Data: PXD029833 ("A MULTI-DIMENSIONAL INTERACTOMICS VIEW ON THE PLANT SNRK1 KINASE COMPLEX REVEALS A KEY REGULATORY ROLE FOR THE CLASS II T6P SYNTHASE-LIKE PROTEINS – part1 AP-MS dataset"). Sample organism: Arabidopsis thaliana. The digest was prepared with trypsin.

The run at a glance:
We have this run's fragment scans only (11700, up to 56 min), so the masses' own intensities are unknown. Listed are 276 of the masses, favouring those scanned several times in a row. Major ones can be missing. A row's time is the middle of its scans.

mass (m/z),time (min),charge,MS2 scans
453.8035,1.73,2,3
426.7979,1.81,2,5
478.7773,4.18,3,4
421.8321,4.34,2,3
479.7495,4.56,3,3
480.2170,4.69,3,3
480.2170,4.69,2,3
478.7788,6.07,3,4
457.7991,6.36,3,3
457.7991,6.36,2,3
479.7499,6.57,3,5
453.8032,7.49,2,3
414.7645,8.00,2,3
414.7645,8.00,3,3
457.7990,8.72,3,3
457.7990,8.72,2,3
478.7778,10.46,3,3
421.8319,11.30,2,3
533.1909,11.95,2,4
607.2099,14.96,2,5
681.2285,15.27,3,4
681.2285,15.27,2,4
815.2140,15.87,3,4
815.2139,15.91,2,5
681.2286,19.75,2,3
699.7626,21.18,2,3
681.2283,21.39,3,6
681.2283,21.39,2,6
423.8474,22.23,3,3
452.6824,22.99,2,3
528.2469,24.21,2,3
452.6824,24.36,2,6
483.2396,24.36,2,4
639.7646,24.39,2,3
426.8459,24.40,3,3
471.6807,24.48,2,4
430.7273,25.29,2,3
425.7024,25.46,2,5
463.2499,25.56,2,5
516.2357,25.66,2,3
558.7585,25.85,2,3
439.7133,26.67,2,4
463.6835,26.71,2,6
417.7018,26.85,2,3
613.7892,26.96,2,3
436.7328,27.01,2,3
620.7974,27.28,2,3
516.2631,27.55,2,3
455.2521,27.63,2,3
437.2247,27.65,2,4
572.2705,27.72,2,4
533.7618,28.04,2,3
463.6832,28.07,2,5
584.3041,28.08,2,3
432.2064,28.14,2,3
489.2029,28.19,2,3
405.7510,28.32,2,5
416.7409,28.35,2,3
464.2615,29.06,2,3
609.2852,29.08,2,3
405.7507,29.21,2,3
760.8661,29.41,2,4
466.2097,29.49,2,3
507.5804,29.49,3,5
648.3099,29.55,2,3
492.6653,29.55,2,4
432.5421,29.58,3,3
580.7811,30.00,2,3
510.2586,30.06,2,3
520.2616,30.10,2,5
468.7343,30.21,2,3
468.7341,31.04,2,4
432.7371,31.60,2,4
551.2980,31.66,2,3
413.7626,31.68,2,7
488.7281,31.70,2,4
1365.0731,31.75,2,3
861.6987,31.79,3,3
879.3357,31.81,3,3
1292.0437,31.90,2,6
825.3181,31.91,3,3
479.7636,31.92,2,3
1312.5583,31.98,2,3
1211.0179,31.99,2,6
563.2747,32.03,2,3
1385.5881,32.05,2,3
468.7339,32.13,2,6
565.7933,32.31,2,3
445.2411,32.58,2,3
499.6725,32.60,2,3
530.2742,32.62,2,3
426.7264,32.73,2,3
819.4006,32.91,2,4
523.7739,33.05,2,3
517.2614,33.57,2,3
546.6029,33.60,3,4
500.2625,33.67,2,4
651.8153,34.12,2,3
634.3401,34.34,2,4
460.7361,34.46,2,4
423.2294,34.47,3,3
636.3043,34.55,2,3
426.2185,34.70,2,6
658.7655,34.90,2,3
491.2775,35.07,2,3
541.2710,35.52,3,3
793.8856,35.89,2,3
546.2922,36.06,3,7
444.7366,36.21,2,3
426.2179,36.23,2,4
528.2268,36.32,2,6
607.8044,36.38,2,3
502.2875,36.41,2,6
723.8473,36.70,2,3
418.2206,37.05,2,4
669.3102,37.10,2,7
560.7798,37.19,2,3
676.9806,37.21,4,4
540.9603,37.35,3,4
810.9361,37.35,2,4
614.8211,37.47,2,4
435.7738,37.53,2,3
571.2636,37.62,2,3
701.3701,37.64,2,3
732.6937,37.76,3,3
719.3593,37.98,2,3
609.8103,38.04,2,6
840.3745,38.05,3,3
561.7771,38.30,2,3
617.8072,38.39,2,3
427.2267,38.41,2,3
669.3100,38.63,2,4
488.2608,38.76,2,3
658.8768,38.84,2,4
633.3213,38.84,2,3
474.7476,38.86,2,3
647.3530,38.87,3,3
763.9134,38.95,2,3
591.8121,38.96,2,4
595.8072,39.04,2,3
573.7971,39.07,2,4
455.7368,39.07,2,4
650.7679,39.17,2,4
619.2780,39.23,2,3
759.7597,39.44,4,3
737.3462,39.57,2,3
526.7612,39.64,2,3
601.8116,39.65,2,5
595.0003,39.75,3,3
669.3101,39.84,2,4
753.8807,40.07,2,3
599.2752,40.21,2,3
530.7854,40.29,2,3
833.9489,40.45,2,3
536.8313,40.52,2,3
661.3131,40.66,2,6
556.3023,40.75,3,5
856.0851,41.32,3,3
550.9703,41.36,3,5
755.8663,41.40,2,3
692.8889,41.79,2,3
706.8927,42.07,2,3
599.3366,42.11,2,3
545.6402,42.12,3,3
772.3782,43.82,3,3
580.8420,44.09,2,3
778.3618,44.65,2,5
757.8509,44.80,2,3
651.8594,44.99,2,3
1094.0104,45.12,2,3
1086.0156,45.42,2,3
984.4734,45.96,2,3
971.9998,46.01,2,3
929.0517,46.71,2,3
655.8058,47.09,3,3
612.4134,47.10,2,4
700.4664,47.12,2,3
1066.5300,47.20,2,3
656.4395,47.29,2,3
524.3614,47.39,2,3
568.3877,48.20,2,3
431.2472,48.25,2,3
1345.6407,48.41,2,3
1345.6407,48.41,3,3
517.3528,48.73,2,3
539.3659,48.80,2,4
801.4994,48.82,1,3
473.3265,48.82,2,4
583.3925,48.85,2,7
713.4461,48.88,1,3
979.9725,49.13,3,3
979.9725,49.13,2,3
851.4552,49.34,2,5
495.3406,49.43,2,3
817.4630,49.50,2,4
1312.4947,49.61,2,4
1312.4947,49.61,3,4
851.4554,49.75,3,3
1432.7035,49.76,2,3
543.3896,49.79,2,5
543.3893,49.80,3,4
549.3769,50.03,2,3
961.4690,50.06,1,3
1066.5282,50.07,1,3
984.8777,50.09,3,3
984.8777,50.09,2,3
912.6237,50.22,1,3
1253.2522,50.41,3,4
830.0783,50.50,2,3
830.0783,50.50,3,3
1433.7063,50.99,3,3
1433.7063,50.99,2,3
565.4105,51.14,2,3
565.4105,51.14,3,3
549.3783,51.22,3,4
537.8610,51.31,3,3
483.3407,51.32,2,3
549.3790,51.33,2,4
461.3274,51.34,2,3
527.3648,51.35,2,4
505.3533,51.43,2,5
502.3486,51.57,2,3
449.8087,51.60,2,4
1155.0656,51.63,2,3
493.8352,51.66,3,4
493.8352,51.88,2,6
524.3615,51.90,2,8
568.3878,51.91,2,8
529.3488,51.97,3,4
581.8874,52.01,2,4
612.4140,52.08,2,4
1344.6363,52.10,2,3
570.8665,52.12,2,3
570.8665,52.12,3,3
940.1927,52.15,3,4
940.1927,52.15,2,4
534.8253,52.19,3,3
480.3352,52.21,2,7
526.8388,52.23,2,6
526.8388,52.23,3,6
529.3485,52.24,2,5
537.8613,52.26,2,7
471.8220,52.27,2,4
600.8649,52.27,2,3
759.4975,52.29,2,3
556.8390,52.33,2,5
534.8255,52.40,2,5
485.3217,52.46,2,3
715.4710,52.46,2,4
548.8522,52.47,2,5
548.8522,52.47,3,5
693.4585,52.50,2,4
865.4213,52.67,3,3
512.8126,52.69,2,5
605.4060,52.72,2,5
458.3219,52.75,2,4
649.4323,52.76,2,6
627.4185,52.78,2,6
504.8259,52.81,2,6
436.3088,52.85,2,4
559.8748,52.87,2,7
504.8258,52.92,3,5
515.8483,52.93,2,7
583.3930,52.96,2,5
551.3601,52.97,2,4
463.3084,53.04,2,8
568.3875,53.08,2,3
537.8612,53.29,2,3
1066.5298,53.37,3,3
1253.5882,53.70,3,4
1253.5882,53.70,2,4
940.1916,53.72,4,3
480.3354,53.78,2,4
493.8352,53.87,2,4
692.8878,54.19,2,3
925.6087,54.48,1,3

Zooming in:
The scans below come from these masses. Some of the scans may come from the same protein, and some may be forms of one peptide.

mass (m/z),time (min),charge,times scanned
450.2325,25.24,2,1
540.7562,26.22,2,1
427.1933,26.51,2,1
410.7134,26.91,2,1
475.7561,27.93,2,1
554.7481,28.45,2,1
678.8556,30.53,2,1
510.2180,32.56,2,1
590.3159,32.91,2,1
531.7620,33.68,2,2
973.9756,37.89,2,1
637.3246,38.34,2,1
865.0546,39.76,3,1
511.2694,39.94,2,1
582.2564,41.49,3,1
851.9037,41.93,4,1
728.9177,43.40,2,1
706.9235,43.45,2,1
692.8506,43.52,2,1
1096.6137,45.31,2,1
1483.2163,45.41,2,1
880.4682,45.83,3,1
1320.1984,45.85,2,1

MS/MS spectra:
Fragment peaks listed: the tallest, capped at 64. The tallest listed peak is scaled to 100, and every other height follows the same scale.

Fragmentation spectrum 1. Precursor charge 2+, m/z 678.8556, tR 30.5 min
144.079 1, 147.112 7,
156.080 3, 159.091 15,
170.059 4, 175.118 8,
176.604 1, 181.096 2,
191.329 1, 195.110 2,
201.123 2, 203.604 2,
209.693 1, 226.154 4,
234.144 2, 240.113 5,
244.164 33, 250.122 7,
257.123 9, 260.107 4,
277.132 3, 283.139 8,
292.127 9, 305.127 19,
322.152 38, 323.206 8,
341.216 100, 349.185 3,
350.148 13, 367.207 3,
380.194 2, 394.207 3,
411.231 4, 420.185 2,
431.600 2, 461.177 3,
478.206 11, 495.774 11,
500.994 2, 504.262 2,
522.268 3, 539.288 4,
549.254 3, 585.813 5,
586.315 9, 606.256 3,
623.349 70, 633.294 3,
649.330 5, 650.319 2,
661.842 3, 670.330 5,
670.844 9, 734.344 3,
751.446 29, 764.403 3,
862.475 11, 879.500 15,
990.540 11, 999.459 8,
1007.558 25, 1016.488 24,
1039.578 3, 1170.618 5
Assignment: WYQQKPGQPPK, probability 99%
Annotated peaks:
144.079 1 ?, 147.112 7 y1+,
156.080 3 ?, 159.091 15 immonium W,
170.059 4 ?, 175.118 8 ?,
176.604 1 ?, 181.096 2 ?,
191.329 1 ?, 195.110 2 int. PP,
201.123 2 ?, 203.604 2 ?,
209.693 1 ?, 226.154 4 y2-H2O+,
234.144 2 ?, 240.113 5 ?,
244.164 33 y2+, 250.122 7 ?,
257.123 9 int. QQ, 260.107 4 ?,
277.132 3 ?, 283.139 8 int. PGQ,
292.127 9 int. YQ, 305.127 19 ?,
322.152 38 a2+, 323.206 8 y3-H2O+,
341.216 100 y3+, 349.185 3 ?,
350.148 13 b2+, 367.207 3 ?,
380.194 2 int. PGQP, 394.207 3 ?,
411.231 4 int. QKPG, 420.185 2 int. YQQ,
431.600 2 ?, 461.177 3 b3-NH3+,
478.206 11 b3+, 495.774 11 y9-NH3++,
500.994 2 ?, 504.262 2 ?,
522.268 3 ?, 539.288 4 ?,
549.254 3 ?, 585.813 5 y10++,
586.315 9 ?, 606.256 3 ?,
623.349 70 y6+, 633.294 3 ?,
649.330 5 ?, 650.319 2 ?,
661.842 3 ?, 670.330 5 ?,
670.844 9 ?, 734.344 3 ?,
751.446 29 y7+, 764.403 3 ?,
862.475 11 y8-NH3+, 879.500 15 y8+,
990.540 11 y9-NH3+, 999.459 8 b8-NH3+,
1007.558 25 y9+, 1016.488 24 b8+,
1039.578 3 ?, 1170.618 5 y10+

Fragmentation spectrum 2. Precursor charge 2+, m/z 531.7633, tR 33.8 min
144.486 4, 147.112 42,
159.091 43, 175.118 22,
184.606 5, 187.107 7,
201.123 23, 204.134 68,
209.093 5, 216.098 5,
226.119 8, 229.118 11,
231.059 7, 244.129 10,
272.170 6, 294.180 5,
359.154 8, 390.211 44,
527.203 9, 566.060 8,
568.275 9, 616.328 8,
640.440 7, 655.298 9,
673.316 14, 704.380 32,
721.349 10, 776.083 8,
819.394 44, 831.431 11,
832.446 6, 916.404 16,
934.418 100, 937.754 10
Assignment: KDDGGSLWGK, probability 99%
Source protein: Protein RNA-directed DNA methylation 3 (RDM3, F4JW79)
Annotated peaks:
144.486 4 ?, 147.112 42 y1+,
159.091 43 immonium W, 175.118 22 ?,
184.606 5 ?, 187.107 7 y2-NH3+,
201.123 23 int. SL, 204.134 68 y2+,
209.093 5 ?, 216.098 5 ?,
226.119 8 b2-H2O+, 229.118 11 ?,
231.059 7 int. DD, 244.129 10 b2+,
272.170 6 ?, 294.180 5 ?,
359.154 8 b3+, 390.211 44 y3+,
527.203 9 ?, 566.060 8 ?,
568.275 9 ?, 616.328 8 ?,
640.440 7 ?, 655.298 9 b7-H2O+,
673.316 14 b7+, 704.380 32 y7+,
721.349 10 ?, 776.083 8 ?,
819.394 44 y8+, 831.431 11 ?,
832.446 6 ?, 916.404 16 b9+,
934.418 100 y9+, 937.754 10 ?

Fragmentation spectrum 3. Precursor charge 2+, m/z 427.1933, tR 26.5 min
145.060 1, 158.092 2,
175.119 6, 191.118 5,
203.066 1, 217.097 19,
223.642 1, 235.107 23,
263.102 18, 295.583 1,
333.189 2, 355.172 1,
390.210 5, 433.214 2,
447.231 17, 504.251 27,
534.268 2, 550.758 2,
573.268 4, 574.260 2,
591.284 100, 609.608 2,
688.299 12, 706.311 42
Assignment: FDSGGGGTR, probability 99%
Source protein: DEAD-box ATP-dependent RNA helicase 40 (RH40, Q9SQV1)
Annotated peaks:
145.060 1 int. SG, 158.092 2 y1-NH3+,
175.119 6 y1+, 191.118 5 ?,
203.066 1 int. DS, 217.097 19 ?,
223.642 1 ?, 235.107 23 a2+,
263.102 18 b2+, 295.583 1 ?,
333.189 2 y3+, 355.172 1 ?,
390.210 5 y4+, 433.214 2 ?,
447.231 17 y5+, 504.251 27 y6+,
534.268 2 ?, 550.758 2 ?,
573.268 4 y7-H2O+, 574.260 2 y7-NH3+,
591.284 100 y7+, 609.608 2 ?,
688.299 12 y8-H2O+, 706.311 42 y8+

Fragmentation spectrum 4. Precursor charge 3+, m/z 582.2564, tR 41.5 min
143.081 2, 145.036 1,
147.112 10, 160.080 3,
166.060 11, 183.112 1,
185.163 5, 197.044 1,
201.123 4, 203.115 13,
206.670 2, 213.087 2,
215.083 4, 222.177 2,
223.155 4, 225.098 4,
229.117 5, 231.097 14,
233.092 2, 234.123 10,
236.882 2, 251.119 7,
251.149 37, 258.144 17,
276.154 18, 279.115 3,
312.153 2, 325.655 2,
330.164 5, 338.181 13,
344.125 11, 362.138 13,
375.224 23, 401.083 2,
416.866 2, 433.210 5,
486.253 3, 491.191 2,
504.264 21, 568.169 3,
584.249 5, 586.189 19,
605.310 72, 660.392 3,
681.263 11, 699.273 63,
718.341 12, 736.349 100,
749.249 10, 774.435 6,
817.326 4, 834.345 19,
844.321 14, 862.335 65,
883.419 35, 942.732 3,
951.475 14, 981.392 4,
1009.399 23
Assignment: IHSMDDYFMTEVEK, probability 99%
Source protein: hypothetical protein (At5g62760, A0A654GDK5)
Annotated peaks:
143.081 2 ?, 145.036 1 ?,
147.112 10 y1+, 160.080 3 ?,
166.060 11 ?, 183.112 1 ?,
185.163 5 ?, 197.044 1 ?,
201.123 4 int. EV-CO, 203.115 13 ?,
206.670 2 ?, 213.087 2 int. TE-H2O,
215.083 4 int. MT-H2O, 222.177 2 ?,
223.155 4 a2+, 225.098 4 int. HS,
229.117 5 int. EV, 231.097 14 int. TE,
233.092 2 int. MT, 234.123 10 ?,
236.882 2 ?, 251.119 7 int. FM-CO,
251.149 37 b2+, 258.144 17 y2-H2O+,
276.154 18 y2+, 279.115 3 int. FM,
312.153 2 int. TEV-H2O, 325.655 2 ?,
330.164 5 int. TEV, 338.181 13 b3+,
344.125 11 int. MTE-H2O, 362.138 13 int. MTE,
375.224 23 y3+, 401.083 2 ?,
416.866 2 ?, 433.210 5 y7-H2O++,
486.253 3 y4-H2O+, 491.191 2 ?,
504.264 21 y4+, 568.169 3 ?,
584.249 5 b5+, 586.189 19 ?,
605.310 72 y5+, 660.392 3 ?,
681.263 11 b6-H2O+, 699.273 63 b6+,
718.341 12 y6-H2O+, 736.349 100 y6+,
749.249 10 ?, 774.435 6 ?,
817.326 4 ?, 834.345 19 a7+,
844.321 14 b7-H2O+, 862.335 65 b7+,
883.419 35 y7+, 942.732 3 ?,
951.475 14 ?, 981.392 4 ?,
1009.399 23 b8+

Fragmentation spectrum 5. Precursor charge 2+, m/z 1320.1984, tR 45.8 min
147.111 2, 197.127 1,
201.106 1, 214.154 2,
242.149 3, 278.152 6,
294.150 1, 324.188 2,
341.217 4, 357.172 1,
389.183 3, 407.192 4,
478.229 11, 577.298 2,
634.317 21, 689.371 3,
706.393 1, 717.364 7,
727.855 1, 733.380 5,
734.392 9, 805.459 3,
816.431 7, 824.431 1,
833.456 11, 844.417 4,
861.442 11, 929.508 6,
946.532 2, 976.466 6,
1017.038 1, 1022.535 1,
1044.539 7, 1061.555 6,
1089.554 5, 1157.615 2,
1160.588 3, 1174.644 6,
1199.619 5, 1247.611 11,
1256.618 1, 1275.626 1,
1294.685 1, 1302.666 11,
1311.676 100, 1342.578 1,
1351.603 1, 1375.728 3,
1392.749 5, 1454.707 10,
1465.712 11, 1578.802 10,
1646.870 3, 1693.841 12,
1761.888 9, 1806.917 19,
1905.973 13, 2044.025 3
Assignment: QLVAQGHVLDLFASALDQVGVAEMK, probability 99%
Source protein: Protein transport protein SEC23 F (SEC23F, Q8VXX0)
Annotated peaks:
147.111 2 y1+, 197.127 1 ?,
201.106 1 ?, 214.154 2 a2+,
242.149 3 b2+, 278.152 6 y2+,
294.150 1 ?, 324.188 2 b3-NH3+,
341.217 4 b3+, 357.172 1 int. LDQ,
389.183 3 y3-H2O+, 407.192 4 y3+,
478.229 11 y4+, 577.298 2 y5+,
634.317 21 y6+, 689.371 3 ?,
706.393 1 a7+, 717.364 7 b7-NH3+,
727.855 1 ?, 733.380 5 y7+,
734.392 9 b7+, 805.459 3 a8+,
816.431 7 b8-NH3+, 824.431 1 ?,
833.456 11 b8+, 844.417 4 y8-NH3+,
861.442 11 y8+, 929.508 6 b9-NH3+,
946.532 2 b9+, 976.466 6 y9+,
1017.038 1 ?, 1022.535 1 ?,
1044.539 7 b10-NH3+, 1061.555 6 b10+,
1089.554 5 y10+, 1157.615 2 b11-NH3+,
1160.588 3 y11+, 1174.644 6 b11+,
1199.619 5 y23++, 1247.611 11 y12+,
1256.618 1 ?, 1275.626 1 ?,
1294.685 1 ?, 1302.666 11 ?,
1311.676 100 precursor-NH3++, 1342.578 1 ?,
1351.603 1 ?, 1375.728 3 b13-NH3+,
1392.749 5 b13+, 1454.707 10 ?,
1465.712 11 y14+, 1578.802 10 y15+,
1646.870 3 b16-NH3+, 1693.841 12 y16+,
1761.888 9 b17-NH3+, 1806.917 19 y17+,
1905.973 13 y18+, 2044.025 3 ?

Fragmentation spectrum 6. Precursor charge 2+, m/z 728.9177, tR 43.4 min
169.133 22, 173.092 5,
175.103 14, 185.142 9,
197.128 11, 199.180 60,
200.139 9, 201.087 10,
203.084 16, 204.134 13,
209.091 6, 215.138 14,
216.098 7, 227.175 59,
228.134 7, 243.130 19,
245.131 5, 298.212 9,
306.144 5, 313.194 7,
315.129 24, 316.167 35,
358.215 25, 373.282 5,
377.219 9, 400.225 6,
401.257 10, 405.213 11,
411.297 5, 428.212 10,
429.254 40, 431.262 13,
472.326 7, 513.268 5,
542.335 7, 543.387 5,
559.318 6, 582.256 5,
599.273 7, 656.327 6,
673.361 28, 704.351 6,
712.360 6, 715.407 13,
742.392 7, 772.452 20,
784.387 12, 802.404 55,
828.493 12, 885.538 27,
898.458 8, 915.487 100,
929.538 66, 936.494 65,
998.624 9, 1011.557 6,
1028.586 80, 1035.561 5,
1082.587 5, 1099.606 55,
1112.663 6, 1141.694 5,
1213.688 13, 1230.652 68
Assignment: LIMAILENQNLGK, probability 90%
Source protein: GRF1-interacting factor 3 (GIF3, Q93VH6)
Annotated peaks:
169.133 22 ?, 173.092 5 ?,
175.103 14 ?, 185.142 9 ?,
197.128 11 ?, 199.180 60 a2+,
200.139 9 int. NL-CO, 201.087 10 ?,
203.084 16 int. MA, 204.134 13 y2+,
209.091 6 ?, 215.138 14 ?,
216.098 7 ?, 227.175 59 b2+,
228.134 7 int. NL, 243.130 19 ?,
245.131 5 int. IM, 298.212 9 int. AIL,
306.144 5 ?, 313.194 7 ?,
315.129 24 ?, 316.167 35 int. IMA,
358.215 25 b3+, 373.282 5 ?,
377.219 9 ?, 400.225 6 ?,
401.257 10 a4+, 405.213 11 ?,
411.297 5 ?, 428.212 10 ?,
429.254 40 b4+, 431.262 13 y4+,
472.326 7 ?, 513.268 5 ?,
542.335 7 b5+, 543.387 5 ?,
559.318 6 y5+, 582.256 5 ?,
599.273 7 ?, 656.327 6 ?,
673.361 28 y6+, 704.351 6 ?,
712.360 6 ?, 715.407 13 ?,
742.392 7 ?, 772.452 20 ?,
784.387 12 y7-H2O+, 802.404 55 y7+,
828.493 12 ?, 885.538 27 ?,
898.458 8 y8-NH3+, 915.487 100 y8+,
929.538 66 ?, 936.494 65 ?,
998.624 9 ?, 1011.557 6 ?,
1028.586 80 ?, 1035.561 5 ?,
1082.587 5 y10-NH3+, 1099.606 55 y10+,
1112.663 6 ?, 1141.694 5 ?,
1213.688 13 ?, 1230.652 68 y11+

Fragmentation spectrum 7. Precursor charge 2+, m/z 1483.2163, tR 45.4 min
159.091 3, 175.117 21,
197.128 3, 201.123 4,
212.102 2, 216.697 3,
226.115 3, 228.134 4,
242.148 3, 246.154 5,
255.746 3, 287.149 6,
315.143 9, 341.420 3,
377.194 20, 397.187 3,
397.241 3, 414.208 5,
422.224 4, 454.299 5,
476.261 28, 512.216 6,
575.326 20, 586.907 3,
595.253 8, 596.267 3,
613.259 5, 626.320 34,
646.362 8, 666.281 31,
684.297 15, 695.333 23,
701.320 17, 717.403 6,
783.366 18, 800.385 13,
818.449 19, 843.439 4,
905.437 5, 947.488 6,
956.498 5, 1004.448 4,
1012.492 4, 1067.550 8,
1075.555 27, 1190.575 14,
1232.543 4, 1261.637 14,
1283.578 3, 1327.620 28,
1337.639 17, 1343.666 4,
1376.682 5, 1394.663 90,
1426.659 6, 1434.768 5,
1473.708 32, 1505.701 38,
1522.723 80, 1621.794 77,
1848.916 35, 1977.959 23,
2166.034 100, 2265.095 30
Assignment: QWVDTAVSTENLVQGFDQETAAVVMAR, probability 99%
Source protein: Protein transport protein SEC23 F (SEC23F, Q8VXX0)
Annotated peaks:
159.091 3 immonium W, 175.117 21 y1+,
197.128 3 ?, 201.123 4 ?,
212.102 2 ?, 216.697 3 ?,
226.115 3 ?, 228.134 4 int. NL,
242.148 3 int. AAV, 246.154 5 y2+,
255.746 3 ?, 287.149 6 a2+,
315.143 9 b2+, 341.420 3 ?,
377.194 20 y3+, 397.187 3 b3-NH3+,
397.241 3 ?, 414.208 5 b3+,
422.224 4 ?, 454.299 5 ?,
476.261 28 y4+, 512.216 6 b4-NH3+,
575.326 20 y5+, 586.907 3 ?,
595.253 8 ?, 596.267 3 ?,
613.259 5 b5-NH3+, 626.320 34 ?,
646.362 8 y6+, 666.281 31 ?,
684.297 15 b6-NH3+, 695.333 23 ?,
701.320 17 b6+, 717.403 6 y7+,
783.366 18 b7-NH3+, 800.385 13 b7+,
818.449 19 y8+, 843.439 4 ?,
905.437 5 ?, 947.488 6 y9+,
956.498 5 ?, 1004.448 4 ?,
1012.492 4 ?, 1067.550 8 ?,
1075.555 27 y10+, 1190.575 14 y11+,
1232.543 4 ?, 1261.637 14 ?,
1283.578 3 ?, 1327.620 28 b12-NH3+,
1337.639 17 y12+, 1343.666 4 ?,
1376.682 5 ?, 1394.663 90 y13+,
1426.659 6 b13-NH3+, 1434.768 5 ?,
1473.708 32 ?, 1505.701 38 y14-NH3+,
1522.723 80 y14+, 1621.794 77 y15+,
1848.916 35 y17+, 1977.959 23 y18+,
2166.034 100 y20+, 2265.095 30 y21+

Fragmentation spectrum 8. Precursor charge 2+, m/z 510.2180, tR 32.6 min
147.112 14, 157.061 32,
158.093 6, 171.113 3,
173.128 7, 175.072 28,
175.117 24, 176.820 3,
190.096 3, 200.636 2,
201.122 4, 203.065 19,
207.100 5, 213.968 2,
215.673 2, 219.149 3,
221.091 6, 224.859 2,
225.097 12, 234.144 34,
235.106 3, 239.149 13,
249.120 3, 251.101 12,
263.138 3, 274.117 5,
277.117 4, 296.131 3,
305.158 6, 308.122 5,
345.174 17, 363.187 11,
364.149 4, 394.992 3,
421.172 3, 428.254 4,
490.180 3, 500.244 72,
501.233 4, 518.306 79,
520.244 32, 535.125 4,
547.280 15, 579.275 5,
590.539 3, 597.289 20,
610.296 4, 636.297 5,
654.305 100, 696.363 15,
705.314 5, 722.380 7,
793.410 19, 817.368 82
Assignment: SDYGSFESK, probability 99%
Source protein: Ribosomal protein L1p/L10e family (C24_LOCUS10609, A0A5S9X6F2)
Annotated peaks:
147.112 14 y1+, 157.061 32 ?,
158.093 6 ?, 171.113 3 ?,
173.128 7 ?, 175.072 28 a2+,
175.117 24 ?, 176.820 3 ?,
190.096 3 ?, 200.636 2 ?,
201.122 4 ?, 203.065 19 b2+,
207.100 5 ?, 213.968 2 ?,
215.673 2 ?, 219.149 3 ?,
221.091 6 int. YG, 224.859 2 ?,
225.097 12 ?, 234.144 34 y2+,
235.106 3 int. SF, 239.149 13 ?,
249.120 3 int. FE-CO, 251.101 12 ?,
263.138 3 ?, 274.117 5 ?,
277.117 4 int. FE, 296.131 3 ?,
305.158 6 ?, 308.122 5 int. YGS,
345.174 17 y3-H2O+, 363.187 11 y3+,
364.149 4 int. SFE, 394.992 3 ?,
421.172 3 int. GSFE, 428.254 4 ?,
490.180 3 ?, 500.244 72 ?,
501.233 4 ?, 518.306 79 ?,
520.244 32 ?, 535.125 4 ?,
547.280 15 ?, 579.275 5 y5-H2O+,
590.539 3 ?, 597.289 20 y5+,
610.296 4 ?, 636.297 5 y6-H2O+,
654.305 100 y6+, 696.363 15 ?,
705.314 5 ?, 722.380 7 ?,
793.410 19 ?, 817.368 82 y7+

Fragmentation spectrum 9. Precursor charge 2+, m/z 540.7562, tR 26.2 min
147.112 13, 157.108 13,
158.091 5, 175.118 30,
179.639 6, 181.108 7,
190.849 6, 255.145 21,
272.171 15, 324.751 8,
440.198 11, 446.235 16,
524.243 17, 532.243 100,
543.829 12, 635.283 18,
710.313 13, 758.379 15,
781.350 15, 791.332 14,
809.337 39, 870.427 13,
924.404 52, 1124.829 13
Assignment: RYEGESSPR, probability 98%
Source protein: tRNA dimethylallyltransferase 9 (IPT9, Q9C5J6)
Annotated peaks:
147.112 13 ?, 157.108 13 y1-H2O+,
158.091 5 y1-NH3+, 175.118 30 y1+,
179.639 6 ?, 181.108 7 ?,
190.849 6 ?, 255.145 21 y2-NH3+,
272.171 15 y2+, 324.751 8 ?,
440.198 11 ?, 446.235 16 y4+,
524.243 17 ?, 532.243 100 precursor-NH3++,
543.829 12 ?, 635.283 18 b5+,
710.313 13 ?, 758.379 15 ?,
781.350 15 a7+, 791.332 14 b7-H2O+,
809.337 39 b7+, 870.427 13 ?,
924.404 52 y8+, 1124.829 13 ?

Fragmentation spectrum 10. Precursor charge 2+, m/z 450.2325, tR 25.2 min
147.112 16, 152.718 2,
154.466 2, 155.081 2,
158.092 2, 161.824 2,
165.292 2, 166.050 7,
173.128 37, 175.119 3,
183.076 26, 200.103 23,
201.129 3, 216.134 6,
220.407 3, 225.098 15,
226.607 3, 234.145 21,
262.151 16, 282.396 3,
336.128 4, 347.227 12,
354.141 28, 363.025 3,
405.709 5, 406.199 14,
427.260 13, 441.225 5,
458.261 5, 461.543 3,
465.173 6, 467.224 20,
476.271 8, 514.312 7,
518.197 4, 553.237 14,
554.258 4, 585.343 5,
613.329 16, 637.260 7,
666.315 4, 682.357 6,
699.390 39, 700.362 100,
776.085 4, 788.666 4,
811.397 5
Assignment: AQSHELSK, probability 99%
Source protein: Small ribosomal subunit protein uS10m (RPS10, P42797)
Annotated peaks:
147.112 16 y1+, 152.718 2 ?,
154.466 2 ?, 155.081 2 ?,
158.092 2 ?, 161.824 2 ?,
165.292 2 ?, 166.050 7 ?,
173.128 37 ?, 175.119 3 ?,
183.076 26 b2-NH3+, 200.103 23 b2+,
201.129 3 ?, 216.134 6 y2-H2O+,
220.407 3 ?, 225.098 15 int. SH,
226.607 3 ?, 234.145 21 y2+,
262.151 16 ?, 282.396 3 ?,
336.128 4 int. SHE-H2O, 347.227 12 y3+,
354.141 28 int. SHE, 363.025 3 ?,
405.709 5 y7-H2O++, 406.199 14 y7-NH3++,
427.260 13 ?, 441.225 5 precursor-H2O++,
458.261 5 y4-H2O+, 461.543 3 ?,
465.173 6 ?, 467.224 20 int. SHEL,
476.271 8 y4+, 514.312 7 ?,
518.197 4 ?, 553.237 14 b5+,
554.258 4 ?, 585.343 5 ?,
613.329 16 y5+, 637.260 7 ?,
666.315 4 b6+, 682.357 6 y6-H2O+,
699.390 39 ?, 700.362 100 y6+,
776.085 4 ?, 788.666 4 ?,
811.397 5 y7-NH3+

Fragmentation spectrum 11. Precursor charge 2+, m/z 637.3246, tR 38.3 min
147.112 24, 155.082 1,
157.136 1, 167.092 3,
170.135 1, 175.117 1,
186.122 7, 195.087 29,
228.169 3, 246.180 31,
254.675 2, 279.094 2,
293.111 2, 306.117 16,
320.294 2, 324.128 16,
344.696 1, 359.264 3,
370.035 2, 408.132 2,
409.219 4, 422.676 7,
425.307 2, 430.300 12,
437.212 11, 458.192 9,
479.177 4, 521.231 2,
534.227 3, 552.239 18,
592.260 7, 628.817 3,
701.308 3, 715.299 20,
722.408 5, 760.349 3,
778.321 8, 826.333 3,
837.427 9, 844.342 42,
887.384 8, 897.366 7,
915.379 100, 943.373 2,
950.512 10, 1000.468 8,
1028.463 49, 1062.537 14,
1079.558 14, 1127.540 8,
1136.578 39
Assignment: HGEIDYEAIVK, probability 99%
Source protein: 26S proteasome regulatory subunit S10B homolog B (RPT4B, Q9MAK9) (or a close relative)
Annotated peaks:
147.112 24 y1+, 155.082 1 ?,
157.136 1 ?, 167.092 3 a2+,
170.135 1 ?, 175.117 1 ?,
186.122 7 ?, 195.087 29 b2+,
228.169 3 y2-H2O+, 246.180 31 y2+,
254.675 2 ?, 279.094 2 int. DY,
293.111 2 int. YE, 306.117 16 b3-H2O+,
320.294 2 ?, 324.128 16 b3+,
344.696 1 ?, 359.264 3 y3+,
370.035 2 ?, 408.132 2 ?,
409.219 4 a4+, 422.676 7 b7++,
425.307 2 ?, 430.300 12 y4+,
437.212 11 b4+, 458.192 9 b8++,
479.177 4 int. DYEA, 521.231 2 ?,
534.227 3 b5-H2O+, 552.239 18 b5+,
592.260 7 ?, 628.817 3 precursor-NH3++,
701.308 3 ?, 715.299 20 b6+,
722.408 5 y6+, 760.349 3 ?,
778.321 8 ?, 826.333 3 b7-H2O+,
837.427 9 y7+, 844.342 42 b7+,
887.384 8 a8+, 897.366 7 b8-H2O+,
915.379 100 b8+, 943.373 2 ?,
950.512 10 y8+, 1000.468 8 a9+,
1028.463 49 b9+, 1062.537 14 y9-NH3+,
1079.558 14 y9+, 1127.540 8 b10+,
1136.578 39 y10+

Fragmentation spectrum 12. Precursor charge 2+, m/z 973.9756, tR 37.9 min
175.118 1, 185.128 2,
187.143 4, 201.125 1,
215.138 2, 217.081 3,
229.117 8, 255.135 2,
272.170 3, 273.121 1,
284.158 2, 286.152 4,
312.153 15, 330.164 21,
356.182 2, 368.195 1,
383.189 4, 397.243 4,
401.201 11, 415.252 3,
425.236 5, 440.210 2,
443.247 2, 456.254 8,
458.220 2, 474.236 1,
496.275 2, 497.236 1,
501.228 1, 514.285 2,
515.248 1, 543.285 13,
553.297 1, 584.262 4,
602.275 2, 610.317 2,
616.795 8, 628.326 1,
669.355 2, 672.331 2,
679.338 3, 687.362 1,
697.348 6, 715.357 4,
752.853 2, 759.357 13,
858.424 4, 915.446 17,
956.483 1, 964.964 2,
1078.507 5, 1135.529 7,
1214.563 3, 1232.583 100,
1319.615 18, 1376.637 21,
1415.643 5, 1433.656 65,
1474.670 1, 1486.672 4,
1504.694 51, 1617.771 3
Assignment: IDTIAGGSPGYGVSESPSPR, probability 99%
Source protein: hypothetical protein (At5g62760, A0A654GDK5)
Annotated peaks:
175.118 1 y1+, 185.128 2 int. IA,
187.143 4 int. TI-CO, 201.125 1 a2+,
215.138 2 int. TI, 217.081 3 int. DT,
229.117 8 b2+, 255.135 2 ?,
272.170 3 y2+, 273.121 1 ?,
284.158 2 ?, 286.152 4 ?,
312.153 15 b3-H2O+, 330.164 21 b3+,
356.182 2 ?, 368.195 1 ?,
383.189 4 ?, 397.243 4 ?,
401.201 11 int. DTIA, 415.252 3 a4+,
425.236 5 b4-H2O+, 440.210 2 ?,
443.247 2 b4+, 456.254 8 y4+,
458.220 2 ?, 474.236 1 ?,
496.275 2 b5-H2O+, 497.236 1 ?,
501.228 1 ?, 514.285 2 b5+,
515.248 1 ?, 543.285 13 y5+,
553.297 1 b6-H2O+, 584.262 4 ?,
602.275 2 ?, 610.317 2 b7-H2O+,
616.795 8 y12++, 628.326 1 b7+,
669.355 2 ?, 672.331 2 y6+,
679.338 3 ?, 687.362 1 a8+,
697.348 6 b8-H2O+, 715.357 4 b8+,
752.853 2 y16++, 759.357 13 y7+,
858.424 4 y8+, 915.446 17 y9+,
956.483 1 ?, 964.964 2 precursor-H2O++,
1078.507 5 y10+, 1135.529 7 y11+,
1214.563 3 y12-H2O+, 1232.583 100 y12+,
1319.615 18 y13+, 1376.637 21 y14+,
1415.643 5 y15-H2O+, 1433.656 65 y15+,
1474.670 1 ?, 1486.672 4 y16-H2O+,
1504.694 51 y16+, 1617.771 3 y17+

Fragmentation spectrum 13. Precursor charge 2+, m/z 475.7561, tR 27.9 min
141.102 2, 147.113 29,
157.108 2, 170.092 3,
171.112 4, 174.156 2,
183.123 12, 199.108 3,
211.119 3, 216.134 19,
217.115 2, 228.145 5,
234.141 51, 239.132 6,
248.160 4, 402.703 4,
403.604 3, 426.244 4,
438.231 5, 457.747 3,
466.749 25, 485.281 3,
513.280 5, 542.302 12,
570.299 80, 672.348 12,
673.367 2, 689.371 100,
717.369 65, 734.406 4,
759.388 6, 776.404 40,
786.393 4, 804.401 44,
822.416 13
Assignment: RAPTSGFSK, probability 99%
Source protein: Protein transport protein SEC23 F (SEC23F, Q8VXX0)
Annotated peaks:
141.102 2 ?, 147.113 29 y1+,
157.108 2 ?, 170.092 3 ?,
171.112 4 int. PT-CO, 174.156 2 ?,
183.123 12 ?, 199.108 3 int. PT,
211.119 3 b2-NH3+, 216.134 19 y2-H2O+,
217.115 2 y2-NH3+, 228.145 5 b2+,
234.141 51 y2+, 239.132 6 ?,
248.160 4 ?, 402.703 4 b8++,
403.604 3 ?, 426.244 4 b4+,
438.231 5 y4+, 457.747 3 ?,
466.749 25 precursor-H2O++, 485.281 3 a5+,
513.280 5 b5+, 542.302 12 a6+,
570.299 80 b6+, 672.348 12 ?,
673.367 2 ?, 689.371 100 a7+,
717.369 65 b7+, 734.406 4 ?,
759.388 6 ?, 776.404 40 y8-H2O+,
786.393 4 b8-H2O+, 804.401 44 b8+,
822.416 13 ?

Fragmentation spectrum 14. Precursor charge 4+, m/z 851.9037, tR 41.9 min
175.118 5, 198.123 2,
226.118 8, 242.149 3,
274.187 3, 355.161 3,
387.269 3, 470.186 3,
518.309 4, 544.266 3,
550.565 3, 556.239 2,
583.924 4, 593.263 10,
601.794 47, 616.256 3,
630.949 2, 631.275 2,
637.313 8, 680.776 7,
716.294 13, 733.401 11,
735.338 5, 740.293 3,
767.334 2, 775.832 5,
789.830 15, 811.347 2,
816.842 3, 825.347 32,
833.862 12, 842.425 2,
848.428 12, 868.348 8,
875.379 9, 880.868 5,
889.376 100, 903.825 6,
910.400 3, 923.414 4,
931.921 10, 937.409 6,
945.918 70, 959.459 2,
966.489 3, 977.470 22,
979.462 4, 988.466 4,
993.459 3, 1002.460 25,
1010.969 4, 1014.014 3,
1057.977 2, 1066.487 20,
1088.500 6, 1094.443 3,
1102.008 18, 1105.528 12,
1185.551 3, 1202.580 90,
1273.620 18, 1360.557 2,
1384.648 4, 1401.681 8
Assignment: NMGYHHQPEHEAFAQLLQAPQEDSQMLVR, probability 99%
Source protein: Protein transport protein SEC23 F (SEC23F, Q8VXX0)
Annotated peaks:
175.118 5 y1+, 198.123 2 int. QP-CO,
226.118 8 int. QP, 242.149 3 int. QL,
274.187 3 y2+, 355.161 3 int. QPE,
387.269 3 y3+, 470.186 3 int. PQED,
518.309 4 y4+, 544.266 3 y9-H2O++,
550.565 3 b14+++, 556.239 2 ?,
583.924 4 ?, 593.263 10 ?,
601.794 47 y10++, 616.256 3 b10++,
630.949 2 b16+++, 631.275 2 ?,
637.313 8 y11++, 680.776 7 b11++,
716.294 13 b12++, 733.401 11 y6+,
735.338 5 ?, 740.293 3 b6+,
767.334 2 ?, 775.832 5 ?,
789.830 15 b13++, 811.347 2 ?,
816.842 3 b14-NH3++, 825.347 32 b14++,
833.862 12 ?, 842.425 2 ?,
848.428 12 y7+, 868.348 8 b7+,
875.379 9 ?, 880.868 5 b15-NH3++,
889.376 100 b15++, 903.825 6 ?,
910.400 3 ?, 923.414 4 ?,
931.921 10 ?, 937.409 6 b16-NH3++,
945.918 70 b16++, 959.459 2 y8-H2O+,
966.489 3 ?, 977.470 22 y8+,
979.462 4 ?, 988.466 4 ?,
993.459 3 b17-H2O++, 1002.460 25 b17++,
1010.969 4 ?, 1014.014 3 y18-H2O++,
1057.977 2 b18-NH3++, 1066.487 20 b18++,
1088.500 6 y9-NH3+, 1094.443 3 b9+,
1102.008 18 b19++, 1105.528 12 y9+,
1185.551 3 y10-NH3+, 1202.580 90 y10+,
1273.620 18 y11+, 1360.557 2 b11+,
1384.648 4 y12-NH3+, 1401.681 8 y12+

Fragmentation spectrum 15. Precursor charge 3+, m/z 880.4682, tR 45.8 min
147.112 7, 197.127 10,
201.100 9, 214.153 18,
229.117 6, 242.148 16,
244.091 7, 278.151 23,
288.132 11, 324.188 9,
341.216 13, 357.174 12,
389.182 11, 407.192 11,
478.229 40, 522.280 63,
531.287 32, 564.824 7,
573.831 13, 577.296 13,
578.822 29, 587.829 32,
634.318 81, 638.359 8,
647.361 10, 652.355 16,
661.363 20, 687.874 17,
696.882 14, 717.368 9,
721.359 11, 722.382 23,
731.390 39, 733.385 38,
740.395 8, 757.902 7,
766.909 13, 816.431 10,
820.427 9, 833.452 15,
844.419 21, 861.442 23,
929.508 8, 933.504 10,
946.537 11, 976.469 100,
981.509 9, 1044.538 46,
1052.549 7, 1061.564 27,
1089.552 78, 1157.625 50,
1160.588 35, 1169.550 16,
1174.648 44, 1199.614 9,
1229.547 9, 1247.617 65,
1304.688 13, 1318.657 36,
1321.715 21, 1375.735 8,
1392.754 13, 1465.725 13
The same neutral mass as scan 5, at another charge and at about the same time. Recurring here: scan 5's y7+, y8+, y9+, y10+, y11+, y12+, y14+ and y23++.
Assignment: QLVAQGHVLDLFASALDQVGVAEMK, probability 99%
Source protein: Protein transport protein SEC23 F (SEC23F, Q8VXX0)
Annotated peaks:
147.112 7 y1+, 197.127 10 ?,
201.100 9 ?, 214.153 18 a2+,
229.117 6 int. LD, 242.148 16 b2+,
244.091 7 int. DQ, 278.151 23 y2+,
288.132 11 ?, 324.188 9 b3-NH3+,
341.216 13 b3+, 357.174 12 int. LDQ,
389.182 11 y3-H2O+, 407.192 11 y3+,
478.229 40 y4+, 522.280 63 b10-H2O++,
531.287 32 b10++, 564.824 7 ?,
573.831 13 ?, 577.296 13 y5+,
578.822 29 b11-H2O++, 587.829 32 b11++,
634.318 81 y6+, 638.359 8 ?,
647.361 10 ?, 652.355 16 b12-H2O++,
661.363 20 b12++, 687.874 17 b13-H2O++,
696.882 14 b13++, 717.368 9 b7-NH3+,
721.359 11 ?, 722.382 23 ?,
731.390 39 b14-H2O++, 733.385 38 y7+,
740.395 8 b14++, 757.902 7 ?,
766.909 13 b15-H2O++, 816.431 10 b8-NH3+,
820.427 9 ?, 833.452 15 b8+,
844.419 21 y8-NH3+, 861.442 23 y8+,
929.508 8 b9-NH3+, 933.504 10 ?,
946.537 11 b9+, 976.469 100 y9+,
981.509 9 ?, 1044.538 46 b10-NH3+,
1052.549 7 ?, 1061.564 27 b10+,
1089.552 78 y10+, 1157.625 50 b11-NH3+,
1160.588 35 y11+, 1169.550 16 ?,
1174.648 44 b11+, 1199.614 9 y23++,
1229.547 9 ?, 1247.617 65 y12+,
1304.688 13 b12-NH3+, 1318.657 36 y13+,
1321.715 21 b12+, 1375.735 8 b13-NH3+,
1392.754 13 b13+, 1465.725 13 y14+

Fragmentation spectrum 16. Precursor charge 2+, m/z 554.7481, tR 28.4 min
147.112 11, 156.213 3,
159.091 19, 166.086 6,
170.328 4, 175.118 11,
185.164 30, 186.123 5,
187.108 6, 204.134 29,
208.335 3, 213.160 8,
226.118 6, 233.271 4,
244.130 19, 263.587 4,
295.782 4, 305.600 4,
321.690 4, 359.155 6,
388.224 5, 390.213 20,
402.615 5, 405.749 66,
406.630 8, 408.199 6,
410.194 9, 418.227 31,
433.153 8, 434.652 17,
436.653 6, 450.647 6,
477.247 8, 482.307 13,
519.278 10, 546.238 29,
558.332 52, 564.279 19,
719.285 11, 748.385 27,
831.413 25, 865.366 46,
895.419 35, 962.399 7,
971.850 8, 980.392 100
Assignment: KDDGESSWGK, probability 99%
Source protein: Protein RNA-directed DNA methylation 3 (RDM3, F4JW79)
Annotated peaks:
147.112 11 y1+, 156.213 3 ?,
159.091 19 immonium W, 166.086 6 ?,
170.328 4 ?, 175.118 11 ?,
185.164 30 ?, 186.123 5 y2-H2O+,
187.108 6 y2-NH3+, 204.134 29 y2+,
208.335 3 ?, 213.160 8 ?,
226.118 6 b2-H2O+, 233.271 4 ?,
244.130 19 b2+, 263.587 4 ?,
295.782 4 ?, 305.600 4 ?,
321.690 4 ?, 359.155 6 b3+,
388.224 5 ?, 390.213 20 y3+,
402.615 5 ?, 405.749 66 ?,
406.630 8 ?, 408.199 6 ?,
410.194 9 ?, 418.227 31 ?,
433.153 8 ?, 434.652 17 ?,
436.653 6 ?, 450.647 6 ?,
477.247 8 y4+, 482.307 13 ?,
519.278 10 ?, 546.238 29 precursor-NH3++,
558.332 52 ?, 564.279 19 y5+,
719.285 11 b7+, 748.385 27 ?,
831.413 25 ?, 865.366 46 y8+,
895.419 35 ?, 962.399 7 b9+,
971.850 8 ?, 980.392 100 y9+
Another precursor seems to contribute: IVM(+15.99)TQTPSSK, 2+, precursor 554.29. Ions: b2+ at 213.160; y4+ at 418.227; y5+ at 519.278; y7+ at 748.385; y8+ at 895.419

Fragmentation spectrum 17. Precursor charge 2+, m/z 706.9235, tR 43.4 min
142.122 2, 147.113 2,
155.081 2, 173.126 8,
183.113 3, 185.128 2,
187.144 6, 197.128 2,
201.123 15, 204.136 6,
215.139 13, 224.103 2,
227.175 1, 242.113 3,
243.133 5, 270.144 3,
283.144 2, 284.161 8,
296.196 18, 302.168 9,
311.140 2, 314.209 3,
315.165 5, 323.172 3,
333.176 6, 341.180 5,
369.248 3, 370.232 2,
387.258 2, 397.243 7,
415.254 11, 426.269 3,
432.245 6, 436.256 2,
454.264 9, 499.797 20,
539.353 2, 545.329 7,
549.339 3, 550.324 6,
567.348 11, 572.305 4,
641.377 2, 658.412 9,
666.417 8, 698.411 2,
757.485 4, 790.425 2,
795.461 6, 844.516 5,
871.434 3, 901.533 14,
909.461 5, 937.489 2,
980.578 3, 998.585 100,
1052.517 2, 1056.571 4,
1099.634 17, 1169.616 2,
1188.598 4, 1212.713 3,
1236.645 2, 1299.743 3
Assignment: LSLTPGSVLLVEGK, probability 99%
Source protein: F10B6.11 (Q9LQV9)
Annotated peaks:
142.122 2 ?, 147.113 2 y1+,
155.081 2 int. PG, 173.126 8 a2+,
183.113 3 b2-H2O+, 185.128 2 ?,
187.144 6 int. LT-CO, 197.128 2 int. LT-H2O,
201.123 15 b2+, 204.136 6 y2+,
215.139 13 int. LT, 224.103 2 int. PGS-H2O,
227.175 1 int. LL, 242.113 3 int. PGS,
243.133 5 ?, 270.144 3 ?,
283.144 2 ?, 284.161 8 ?,
296.196 18 b3-H2O+, 302.168 9 ?,
311.140 2 ?, 314.209 3 b3+,
315.165 5 y3-H2O+, 323.172 3 ?,
333.176 6 y3+, 341.180 5 int. PGSV,
369.248 3 ?, 370.232 2 ?,
387.258 2 a4+, 397.243 7 b4-H2O+,
415.254 11 b4+, 426.269 3 ?,
432.245 6 y4+, 436.256 2 ?,
454.264 9 int. PGSVL, 499.797 20 y10++,
539.353 2 ?, 545.329 7 y5+,
549.339 3 ?, 550.324 6 y11++,
567.348 11 int. PGSVLL, 572.305 4 ?,
641.377 2 ?, 658.412 9 y6+,
666.417 8 ?, 698.411 2 precursor-NH3++,
757.485 4 y7+, 790.425 2 ?,
795.461 6 ?, 844.516 5 y8+,
871.434 3 ?, 901.533 14 y9+,
909.461 5 ?, 937.489 2 ?,
980.578 3 y10-H2O+, 998.585 100 y10+,
1052.517 2 ?, 1056.571 4 ?,
1099.634 17 y11+, 1169.616 2 ?,
1188.598 4 ?, 1212.713 3 y12+,
1236.645 2 ?, 1299.743 3 y13+

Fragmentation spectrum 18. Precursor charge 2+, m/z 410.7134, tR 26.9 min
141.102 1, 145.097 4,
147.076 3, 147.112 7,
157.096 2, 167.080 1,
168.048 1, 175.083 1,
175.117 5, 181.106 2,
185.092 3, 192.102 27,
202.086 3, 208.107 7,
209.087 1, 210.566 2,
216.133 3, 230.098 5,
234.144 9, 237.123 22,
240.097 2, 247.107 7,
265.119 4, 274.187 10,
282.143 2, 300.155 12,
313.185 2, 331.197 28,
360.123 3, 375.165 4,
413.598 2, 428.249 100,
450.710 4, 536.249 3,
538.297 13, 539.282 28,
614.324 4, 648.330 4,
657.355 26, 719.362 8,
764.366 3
Assignment: YTQPPSK, probability 99%
Source protein: Polypyrimidine tract-binding protein homolog 2 (At5g53180, Q9FGL9)
Annotated peaks:
141.102 1 ?, 145.097 4 ?,
147.076 3 ?, 147.112 7 y1+,
157.096 2 int. PS-CO, 167.080 1 int. PS-H2O,
168.048 1 ?, 175.083 1 ?,
175.117 5 ?, 181.106 2 ?,
185.092 3 int. PS, 192.102 27 ?,
202.086 3 ?, 208.107 7 ?,
209.087 1 ?, 210.566 2 ?,
216.133 3 y2-H2O+, 230.098 5 ?,
234.144 9 y2+, 237.123 22 a2+,
240.097 2 ?, 247.107 7 b2-H2O+,
265.119 4 b2+, 274.187 10 ?,
282.143 2 int. PPS, 300.155 12 ?,
313.185 2 y3-H2O+, 331.197 28 y3+,
360.123 3 ?, 375.165 4 b3-H2O+,
413.598 2 ?, 428.249 100 y4+,
450.710 4 ?, 536.249 3 ?,
538.297 13 y5-H2O+, 539.282 28 y5-NH3+,
614.324 4 ?, 648.330 4 ?,
657.355 26 y6+, 719.362 8 ?,
764.366 3 ?

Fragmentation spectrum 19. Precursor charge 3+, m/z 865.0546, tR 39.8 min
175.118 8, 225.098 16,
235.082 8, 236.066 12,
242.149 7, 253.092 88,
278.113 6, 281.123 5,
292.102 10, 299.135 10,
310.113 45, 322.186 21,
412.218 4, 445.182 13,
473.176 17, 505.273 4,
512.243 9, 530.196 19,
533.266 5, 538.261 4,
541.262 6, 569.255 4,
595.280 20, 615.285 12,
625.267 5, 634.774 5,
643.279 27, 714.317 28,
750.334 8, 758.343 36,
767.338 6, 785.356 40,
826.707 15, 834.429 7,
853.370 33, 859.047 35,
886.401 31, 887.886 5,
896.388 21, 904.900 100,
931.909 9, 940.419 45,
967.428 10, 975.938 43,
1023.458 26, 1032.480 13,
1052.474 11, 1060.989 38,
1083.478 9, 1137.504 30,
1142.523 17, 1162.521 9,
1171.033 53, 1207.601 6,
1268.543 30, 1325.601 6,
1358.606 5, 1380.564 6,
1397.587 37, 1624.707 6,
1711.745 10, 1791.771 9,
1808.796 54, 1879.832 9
Assignment: DHGYGLAAPSNIEMNHQYGSEFR, probability 99%
Source protein: hypothetical protein (At5g62760, A0A654GDK5)
Annotated peaks:
175.118 8 y1+, 225.098 16 a2+,
235.082 8 b2-H2O+, 236.066 12 ?,
242.149 7 int. GLA, 253.092 88 b2+,
278.113 6 int. GYG, 281.123 5 int. PSN-H2O,
292.102 10 b3-H2O+, 299.135 10 int. PSN,
310.113 45 b3+, 322.186 21 y2+,
412.218 4 int. PSNI, 445.182 13 a4+,
473.176 17 b4+, 505.273 4 ?,
512.243 9 ?, 530.196 19 b5+,
533.266 5 ?, 538.261 4 y4+,
541.262 6 int. PSNIE, 569.255 4 y9++,
595.280 20 y5+, 615.285 12 a6+,
625.267 5 b6-H2O+, 634.774 5 y10++,
643.279 27 b6+, 714.317 28 b7+,
750.334 8 ?, 758.343 36 y6+,
767.338 6 b8-H2O+, 785.356 40 b8+,
826.707 15 y22+++, 834.429 7 ?,
853.370 33 ?, 859.047 35 precursor-H2O+++,
886.401 31 y7+, 887.886 5 ?,
896.388 21 y15-NH3++, 904.900 100 y15++,
931.909 9 y16-NH3++, 940.419 45 y16++,
967.428 10 y17-NH3++, 975.938 43 y17++,
1023.458 26 y8+, 1032.480 13 y18++,
1052.474 11 y19-NH3++, 1060.989 38 y19++,
1083.478 9 b11+, 1137.504 30 y9+,
1142.523 17 y20++, 1162.521 9 y21-NH3++,
1171.033 53 y21++, 1207.601 6 ?,
1268.543 30 y10+, 1325.601 6 b13+,
1358.606 5 ?, 1380.564 6 y11-NH3+,
1397.587 37 y11+, 1624.707 6 y13+,
1711.745 10 y14+, 1791.771 9 y15-NH3+,
1808.796 54 y15+, 1879.832 9 y16+

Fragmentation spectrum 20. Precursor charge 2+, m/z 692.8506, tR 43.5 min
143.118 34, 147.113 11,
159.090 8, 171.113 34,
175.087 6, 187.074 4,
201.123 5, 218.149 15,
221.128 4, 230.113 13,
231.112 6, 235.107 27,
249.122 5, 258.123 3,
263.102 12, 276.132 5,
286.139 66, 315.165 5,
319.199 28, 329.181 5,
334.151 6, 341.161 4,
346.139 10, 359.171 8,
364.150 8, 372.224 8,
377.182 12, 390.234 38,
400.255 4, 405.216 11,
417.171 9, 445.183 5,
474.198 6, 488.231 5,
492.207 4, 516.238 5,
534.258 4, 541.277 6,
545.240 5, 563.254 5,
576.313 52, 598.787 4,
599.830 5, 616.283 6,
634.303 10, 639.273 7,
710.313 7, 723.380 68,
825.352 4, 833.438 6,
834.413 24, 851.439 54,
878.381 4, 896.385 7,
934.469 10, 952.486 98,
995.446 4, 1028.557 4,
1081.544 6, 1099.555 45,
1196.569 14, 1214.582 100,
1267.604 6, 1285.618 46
Assignment: VADFTQFWATAK, probability 99%
Source protein: hypothetical protein (At5g62760, A0A654GDK5)
Annotated peaks:
143.118 34 a2+, 147.113 11 y1+,
159.090 8 immonium W, 171.113 34 b2+,
175.087 6 ?, 187.074 4 ?,
201.123 5 y2-NH3+, 218.149 15 y2+,
221.128 4 int. FT-CO, 230.113 13 int. TQ,
231.112 6 int. FT-H2O, 235.107 27 int. DF-CO,
249.122 5 int. FT, 258.123 3 int. WA,
263.102 12 int. DF, 276.132 5 int. QF,
286.139 66 b3+, 315.165 5 ?,
319.199 28 y3+, 329.181 5 ?,
334.151 6 ?, 341.161 4 int. WAT-H2O,
346.139 10 int. DFT-H2O, 359.171 8 int. WAT,
364.150 8 int. DFT, 372.224 8 y4-H2O+,
377.182 12 int. FTQ, 390.234 38 y4+,
400.255 4 ?, 405.216 11 ?,
417.171 9 ?, 445.183 5 ?,
474.198 6 ?, 488.231 5 ?,
492.207 4 int. DFTQ, 516.238 5 ?,
534.258 4 b5+, 541.277 6 y9-H2O++,
545.240 5 ?, 563.254 5 ?,
576.313 52 y5+, 598.787 4 y10-H2O++,
599.830 5 ?, 616.283 6 ?,
634.303 10 y11-H2O++, 639.273 7 ?,
710.313 7 ?, 723.380 68 y6+,
825.352 4 ?, 833.438 6 ?,
834.413 24 y7-NH3+, 851.439 54 y7+,
878.381 4 ?, 896.385 7 ?,
934.469 10 y8-H2O+, 952.486 98 y8+,
995.446 4 ?, 1028.557 4 ?,
1081.544 6 y9-H2O+, 1099.555 45 y9+,
1196.569 14 y10-H2O+, 1214.582 100 y10+,
1267.604 6 y11-H2O+, 1285.618 46 y11+

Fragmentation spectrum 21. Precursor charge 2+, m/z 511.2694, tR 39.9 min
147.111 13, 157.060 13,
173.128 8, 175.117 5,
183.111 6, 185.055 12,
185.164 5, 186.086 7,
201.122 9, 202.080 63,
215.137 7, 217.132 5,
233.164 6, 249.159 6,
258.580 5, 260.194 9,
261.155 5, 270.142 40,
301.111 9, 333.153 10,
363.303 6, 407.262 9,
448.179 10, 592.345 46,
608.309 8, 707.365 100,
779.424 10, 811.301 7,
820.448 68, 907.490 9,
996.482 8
Assignment: SNIDANFLK, probability 99%
Source protein: 26S proteasome regulatory subunit S10B homolog B (RPT4B, Q9MAK9) (or a close relative)
Annotated peaks:
147.111 13 y1+, 157.060 13 ?,
173.128 8 ?, 175.117 5 ?,
183.111 6 ?, 185.055 12 b2-NH3+,
185.164 5 ?, 186.086 7 int. AN,
201.122 9 ?, 202.080 63 b2+,
215.137 7 ?, 217.132 5 ?,
233.164 6 ?, 249.159 6 ?,
258.580 5 ?, 260.194 9 y2+,
261.155 5 y4++, 270.142 40 ?,
301.111 9 int. DAN, 333.153 10 int. ANF,
363.303 6 ?, 407.262 9 y3+,
448.179 10 int. DANF, 592.345 46 y5+,
608.309 8 ?, 707.365 100 y6+,
779.424 10 ?, 811.301 7 ?,
820.448 68 y7+, 907.490 9 ?,
996.482 8 ?

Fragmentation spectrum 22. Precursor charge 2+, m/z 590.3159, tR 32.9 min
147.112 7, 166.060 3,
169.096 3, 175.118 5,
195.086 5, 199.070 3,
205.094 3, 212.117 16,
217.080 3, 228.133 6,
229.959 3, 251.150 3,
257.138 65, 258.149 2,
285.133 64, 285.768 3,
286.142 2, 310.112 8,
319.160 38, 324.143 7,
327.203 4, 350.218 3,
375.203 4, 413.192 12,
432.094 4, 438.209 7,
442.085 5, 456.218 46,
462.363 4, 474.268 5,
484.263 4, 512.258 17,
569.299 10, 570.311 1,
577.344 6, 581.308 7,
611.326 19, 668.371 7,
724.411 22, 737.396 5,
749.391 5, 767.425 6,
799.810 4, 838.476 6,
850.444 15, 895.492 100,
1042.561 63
Assignment: HFGAVVIHGDK, probability 99%
Source protein: DEAD-box ATP-dependent RNA helicase 40 (RH40, Q9SQV1)
Annotated peaks:
147.112 7 y1+, 166.060 3 ?,
169.096 3 ?, 175.118 5 ?,
195.086 5 int. HG, 199.070 3 ?,
205.094 3 int. FG, 212.117 16 ?,
217.080 3 ?, 228.133 6 int. GAV,
229.959 3 ?, 251.150 3 int. IH,
257.138 65 a2+, 258.149 2 ?,
285.133 64 b2+, 285.768 3 ?,
286.142 2 ?, 310.112 8 int. HGD,
319.160 38 y3+, 324.143 7 b3-H2O+,
327.203 4 int. GAVV, 350.218 3 int. VIH,
375.203 4 int. FGAV, 413.192 12 b4+,
432.094 4 ?, 438.209 7 y4-H2O+,
442.085 5 ?, 456.218 46 y4+,
462.363 4 ?, 474.268 5 ?,
484.263 4 a5+, 512.258 17 b5+,
569.299 10 y5+, 570.311 1 ?,
577.344 6 ?, 581.308 7 precursor-H2O++,
611.326 19 b6+, 668.371 7 y6+,
724.411 22 b7+, 737.396 5 ?,
749.391 5 ?, 767.425 6 ?,
799.810 4 ?, 838.476 6 y8+,
850.444 15 ?, 895.492 100 y9+,
1042.561 63 y10+

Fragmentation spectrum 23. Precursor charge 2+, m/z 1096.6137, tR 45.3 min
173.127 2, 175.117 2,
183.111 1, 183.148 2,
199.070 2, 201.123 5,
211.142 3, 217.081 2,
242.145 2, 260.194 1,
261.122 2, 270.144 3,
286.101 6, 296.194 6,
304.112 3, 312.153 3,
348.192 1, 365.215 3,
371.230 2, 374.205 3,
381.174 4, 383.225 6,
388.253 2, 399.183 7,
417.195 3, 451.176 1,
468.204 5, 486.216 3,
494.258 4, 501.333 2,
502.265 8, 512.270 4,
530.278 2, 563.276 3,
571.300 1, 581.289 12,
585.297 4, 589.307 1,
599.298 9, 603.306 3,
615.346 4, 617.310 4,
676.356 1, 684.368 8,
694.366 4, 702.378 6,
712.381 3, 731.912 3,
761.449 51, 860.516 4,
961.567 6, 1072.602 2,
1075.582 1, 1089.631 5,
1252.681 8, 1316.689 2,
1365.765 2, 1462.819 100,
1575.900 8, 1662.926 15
Assignment: LSESLSLPLYQTVPYLQLK, probability 99%
Source protein: Ribosomal protein L1p/L10e family (C24_LOCUS10609, A0A5S9X6F2)
Annotated peaks:
173.127 2 a2+, 175.117 2 ?,
183.111 1 b2-H2O+, 183.148 2 int. LP-CO,
199.070 2 int. SE-H2O, 201.123 5 b2+,
211.142 3 int. LP, 217.081 2 int. SE,
242.145 2 ?, 260.194 1 y2+,
261.122 2 int. PY, 270.144 3 ?,
286.101 6 int. SES-H2O, 296.194 6 ?,
304.112 3 int. SES, 312.153 3 b3-H2O+,
348.192 1 ?, 365.215 3 ?,
371.230 2 y3-NH3+, 374.205 3 int. PLY,
381.174 4 ?, 383.225 6 ?,
388.253 2 y3+, 399.183 7 b4-H2O+,
417.195 3 b4+, 451.176 1 ?,
468.204 5 ?, 486.216 3 ?,
494.258 4 ?, 501.333 2 y4+,
502.265 8 int. PLYQ, 512.270 4 b5-H2O+,
530.278 2 b5+, 563.276 3 ?,
571.300 1 ?, 581.289 12 ?,
585.297 4 ?, 589.307 1 ?,
599.298 9 b6-H2O+, 603.306 3 int. PLYQT,
615.346 4 int. PYLQL, 617.310 4 b6+,
676.356 1 ?, 684.368 8 ?,
694.366 4 ?, 702.378 6 int. PLYQTV,
712.381 3 b7-H2O+, 731.912 3 y12++,
761.449 51 y6+, 860.516 4 y7+,
961.567 6 y8+, 1072.602 2 y9-NH3+,
1075.582 1 ?, 1089.631 5 y9+,
1252.681 8 y10+, 1316.689 2 ?,
1365.765 2 y11+, 1462.819 100 y12+,
1575.900 8 y13+, 1662.926 15 y14+

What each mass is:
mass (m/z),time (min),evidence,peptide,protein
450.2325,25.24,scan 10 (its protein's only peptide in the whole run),AQSHELSK,RPS10 (rests on one peptide)
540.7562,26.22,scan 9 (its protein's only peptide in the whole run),RYEGESSPR,IPT9 (rests on one peptide)
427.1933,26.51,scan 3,FDSGGGGTR,RH40
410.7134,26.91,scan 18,YTQPPSK,At5g53180
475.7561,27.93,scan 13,RAPTSGFSK,SEC23F
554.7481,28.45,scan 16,KDDGESSWGK,RDM3
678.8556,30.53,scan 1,WYQQKPGQPPK,-
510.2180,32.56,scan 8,SDYGSFESK,Ribosomal protein L1p/L10e family (A0A5S9X6F2)
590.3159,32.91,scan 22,HFGAVVIHGDK,RH40
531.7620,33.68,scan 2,KDDGGSLWGK,RDM3
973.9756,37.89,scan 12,IDTIAGGSPGYGVSESPSPR,hypothetical protein (A0A654GDK5)
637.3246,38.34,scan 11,HGEIDYEAIVK,RPT4B (or a close relative)
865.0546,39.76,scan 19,DHGYGLAAPSNIEMNHQYGSEFR,hypothetical protein (A0A654GDK5)
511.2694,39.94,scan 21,SNIDANFLK,RPT4B (or a close relative)
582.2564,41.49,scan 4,IHSMDDYFMTEVEK,hypothetical protein (A0A654GDK5)
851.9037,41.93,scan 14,NMGYHHQPEHEAFAQLLQAPQEDSQMLVR,SEC23F
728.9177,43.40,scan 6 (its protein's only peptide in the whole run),LIMAILENQNLGK,GIF3 (rests on one peptide)
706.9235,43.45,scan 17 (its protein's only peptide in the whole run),LSLTPGSVLLVEGK,F10B6.11 (Q9LQV9) (rests on one peptide)
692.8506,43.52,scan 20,VADFTQFWATAK,hypothetical protein (A0A654GDK5)
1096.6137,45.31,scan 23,LSESLSLPLYQTVPYLQLK,Ribosomal protein L1p/L10e family (A0A5S9X6F2)
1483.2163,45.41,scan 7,QWVDTAVSTENLVQGFDQETAAVVMAR,SEC23F
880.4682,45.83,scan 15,QLVAQGHVLDLFASALDQVGVAEMK,SEC23F
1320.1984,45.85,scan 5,QLVAQGHVLDLFASALDQVGVAEMK,SEC23F

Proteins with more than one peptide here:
- Scans 2 and 16: 2 peptides of Protein RNA-directed DNA methylation 3 (RDM3, F4JW79). These scans cover residues 1016-1025 and 1046-1055 of its 1493 residues.
- Scans 3 and 22: 2 peptides of DEAD-box ATP-dependent RNA helicase 40 (RH40, Q9SQV1). These scans cover residues 703-713 and 835-843 of its 1088 residues.
- Scans 4, 12, 19 and 20: 4 peptides of hypothetical protein (At5g62760, A0A654GDK5). These scans cover residues 115-134, 148-170, 310-323 and 387-398 of its 644 residues.
- Scans 5, 7, 13, 14 and 15: 4 peptides of Protein transport protein SEC23 F (SEC23F, Q8VXX0). These scans cover residues 217-225, 347-371, 512-538 and 679-707 of its 772 residues.
- Scans 8 and 23: 2 peptides of Ribosomal protein L1p/L10e family (C24_LOCUS10609, A0A5S9X6F2). These scans cover residues 113-121 and 230-248 of its 372 residues.
- Scans 11 and 21: 2 peptides of 26S proteasome regulatory subunit S10B homolog B (RPT4B, Q9MAK9). These scans cover residues 195-203 and 329-339 of its 399 residues. Each could also come from a close relative.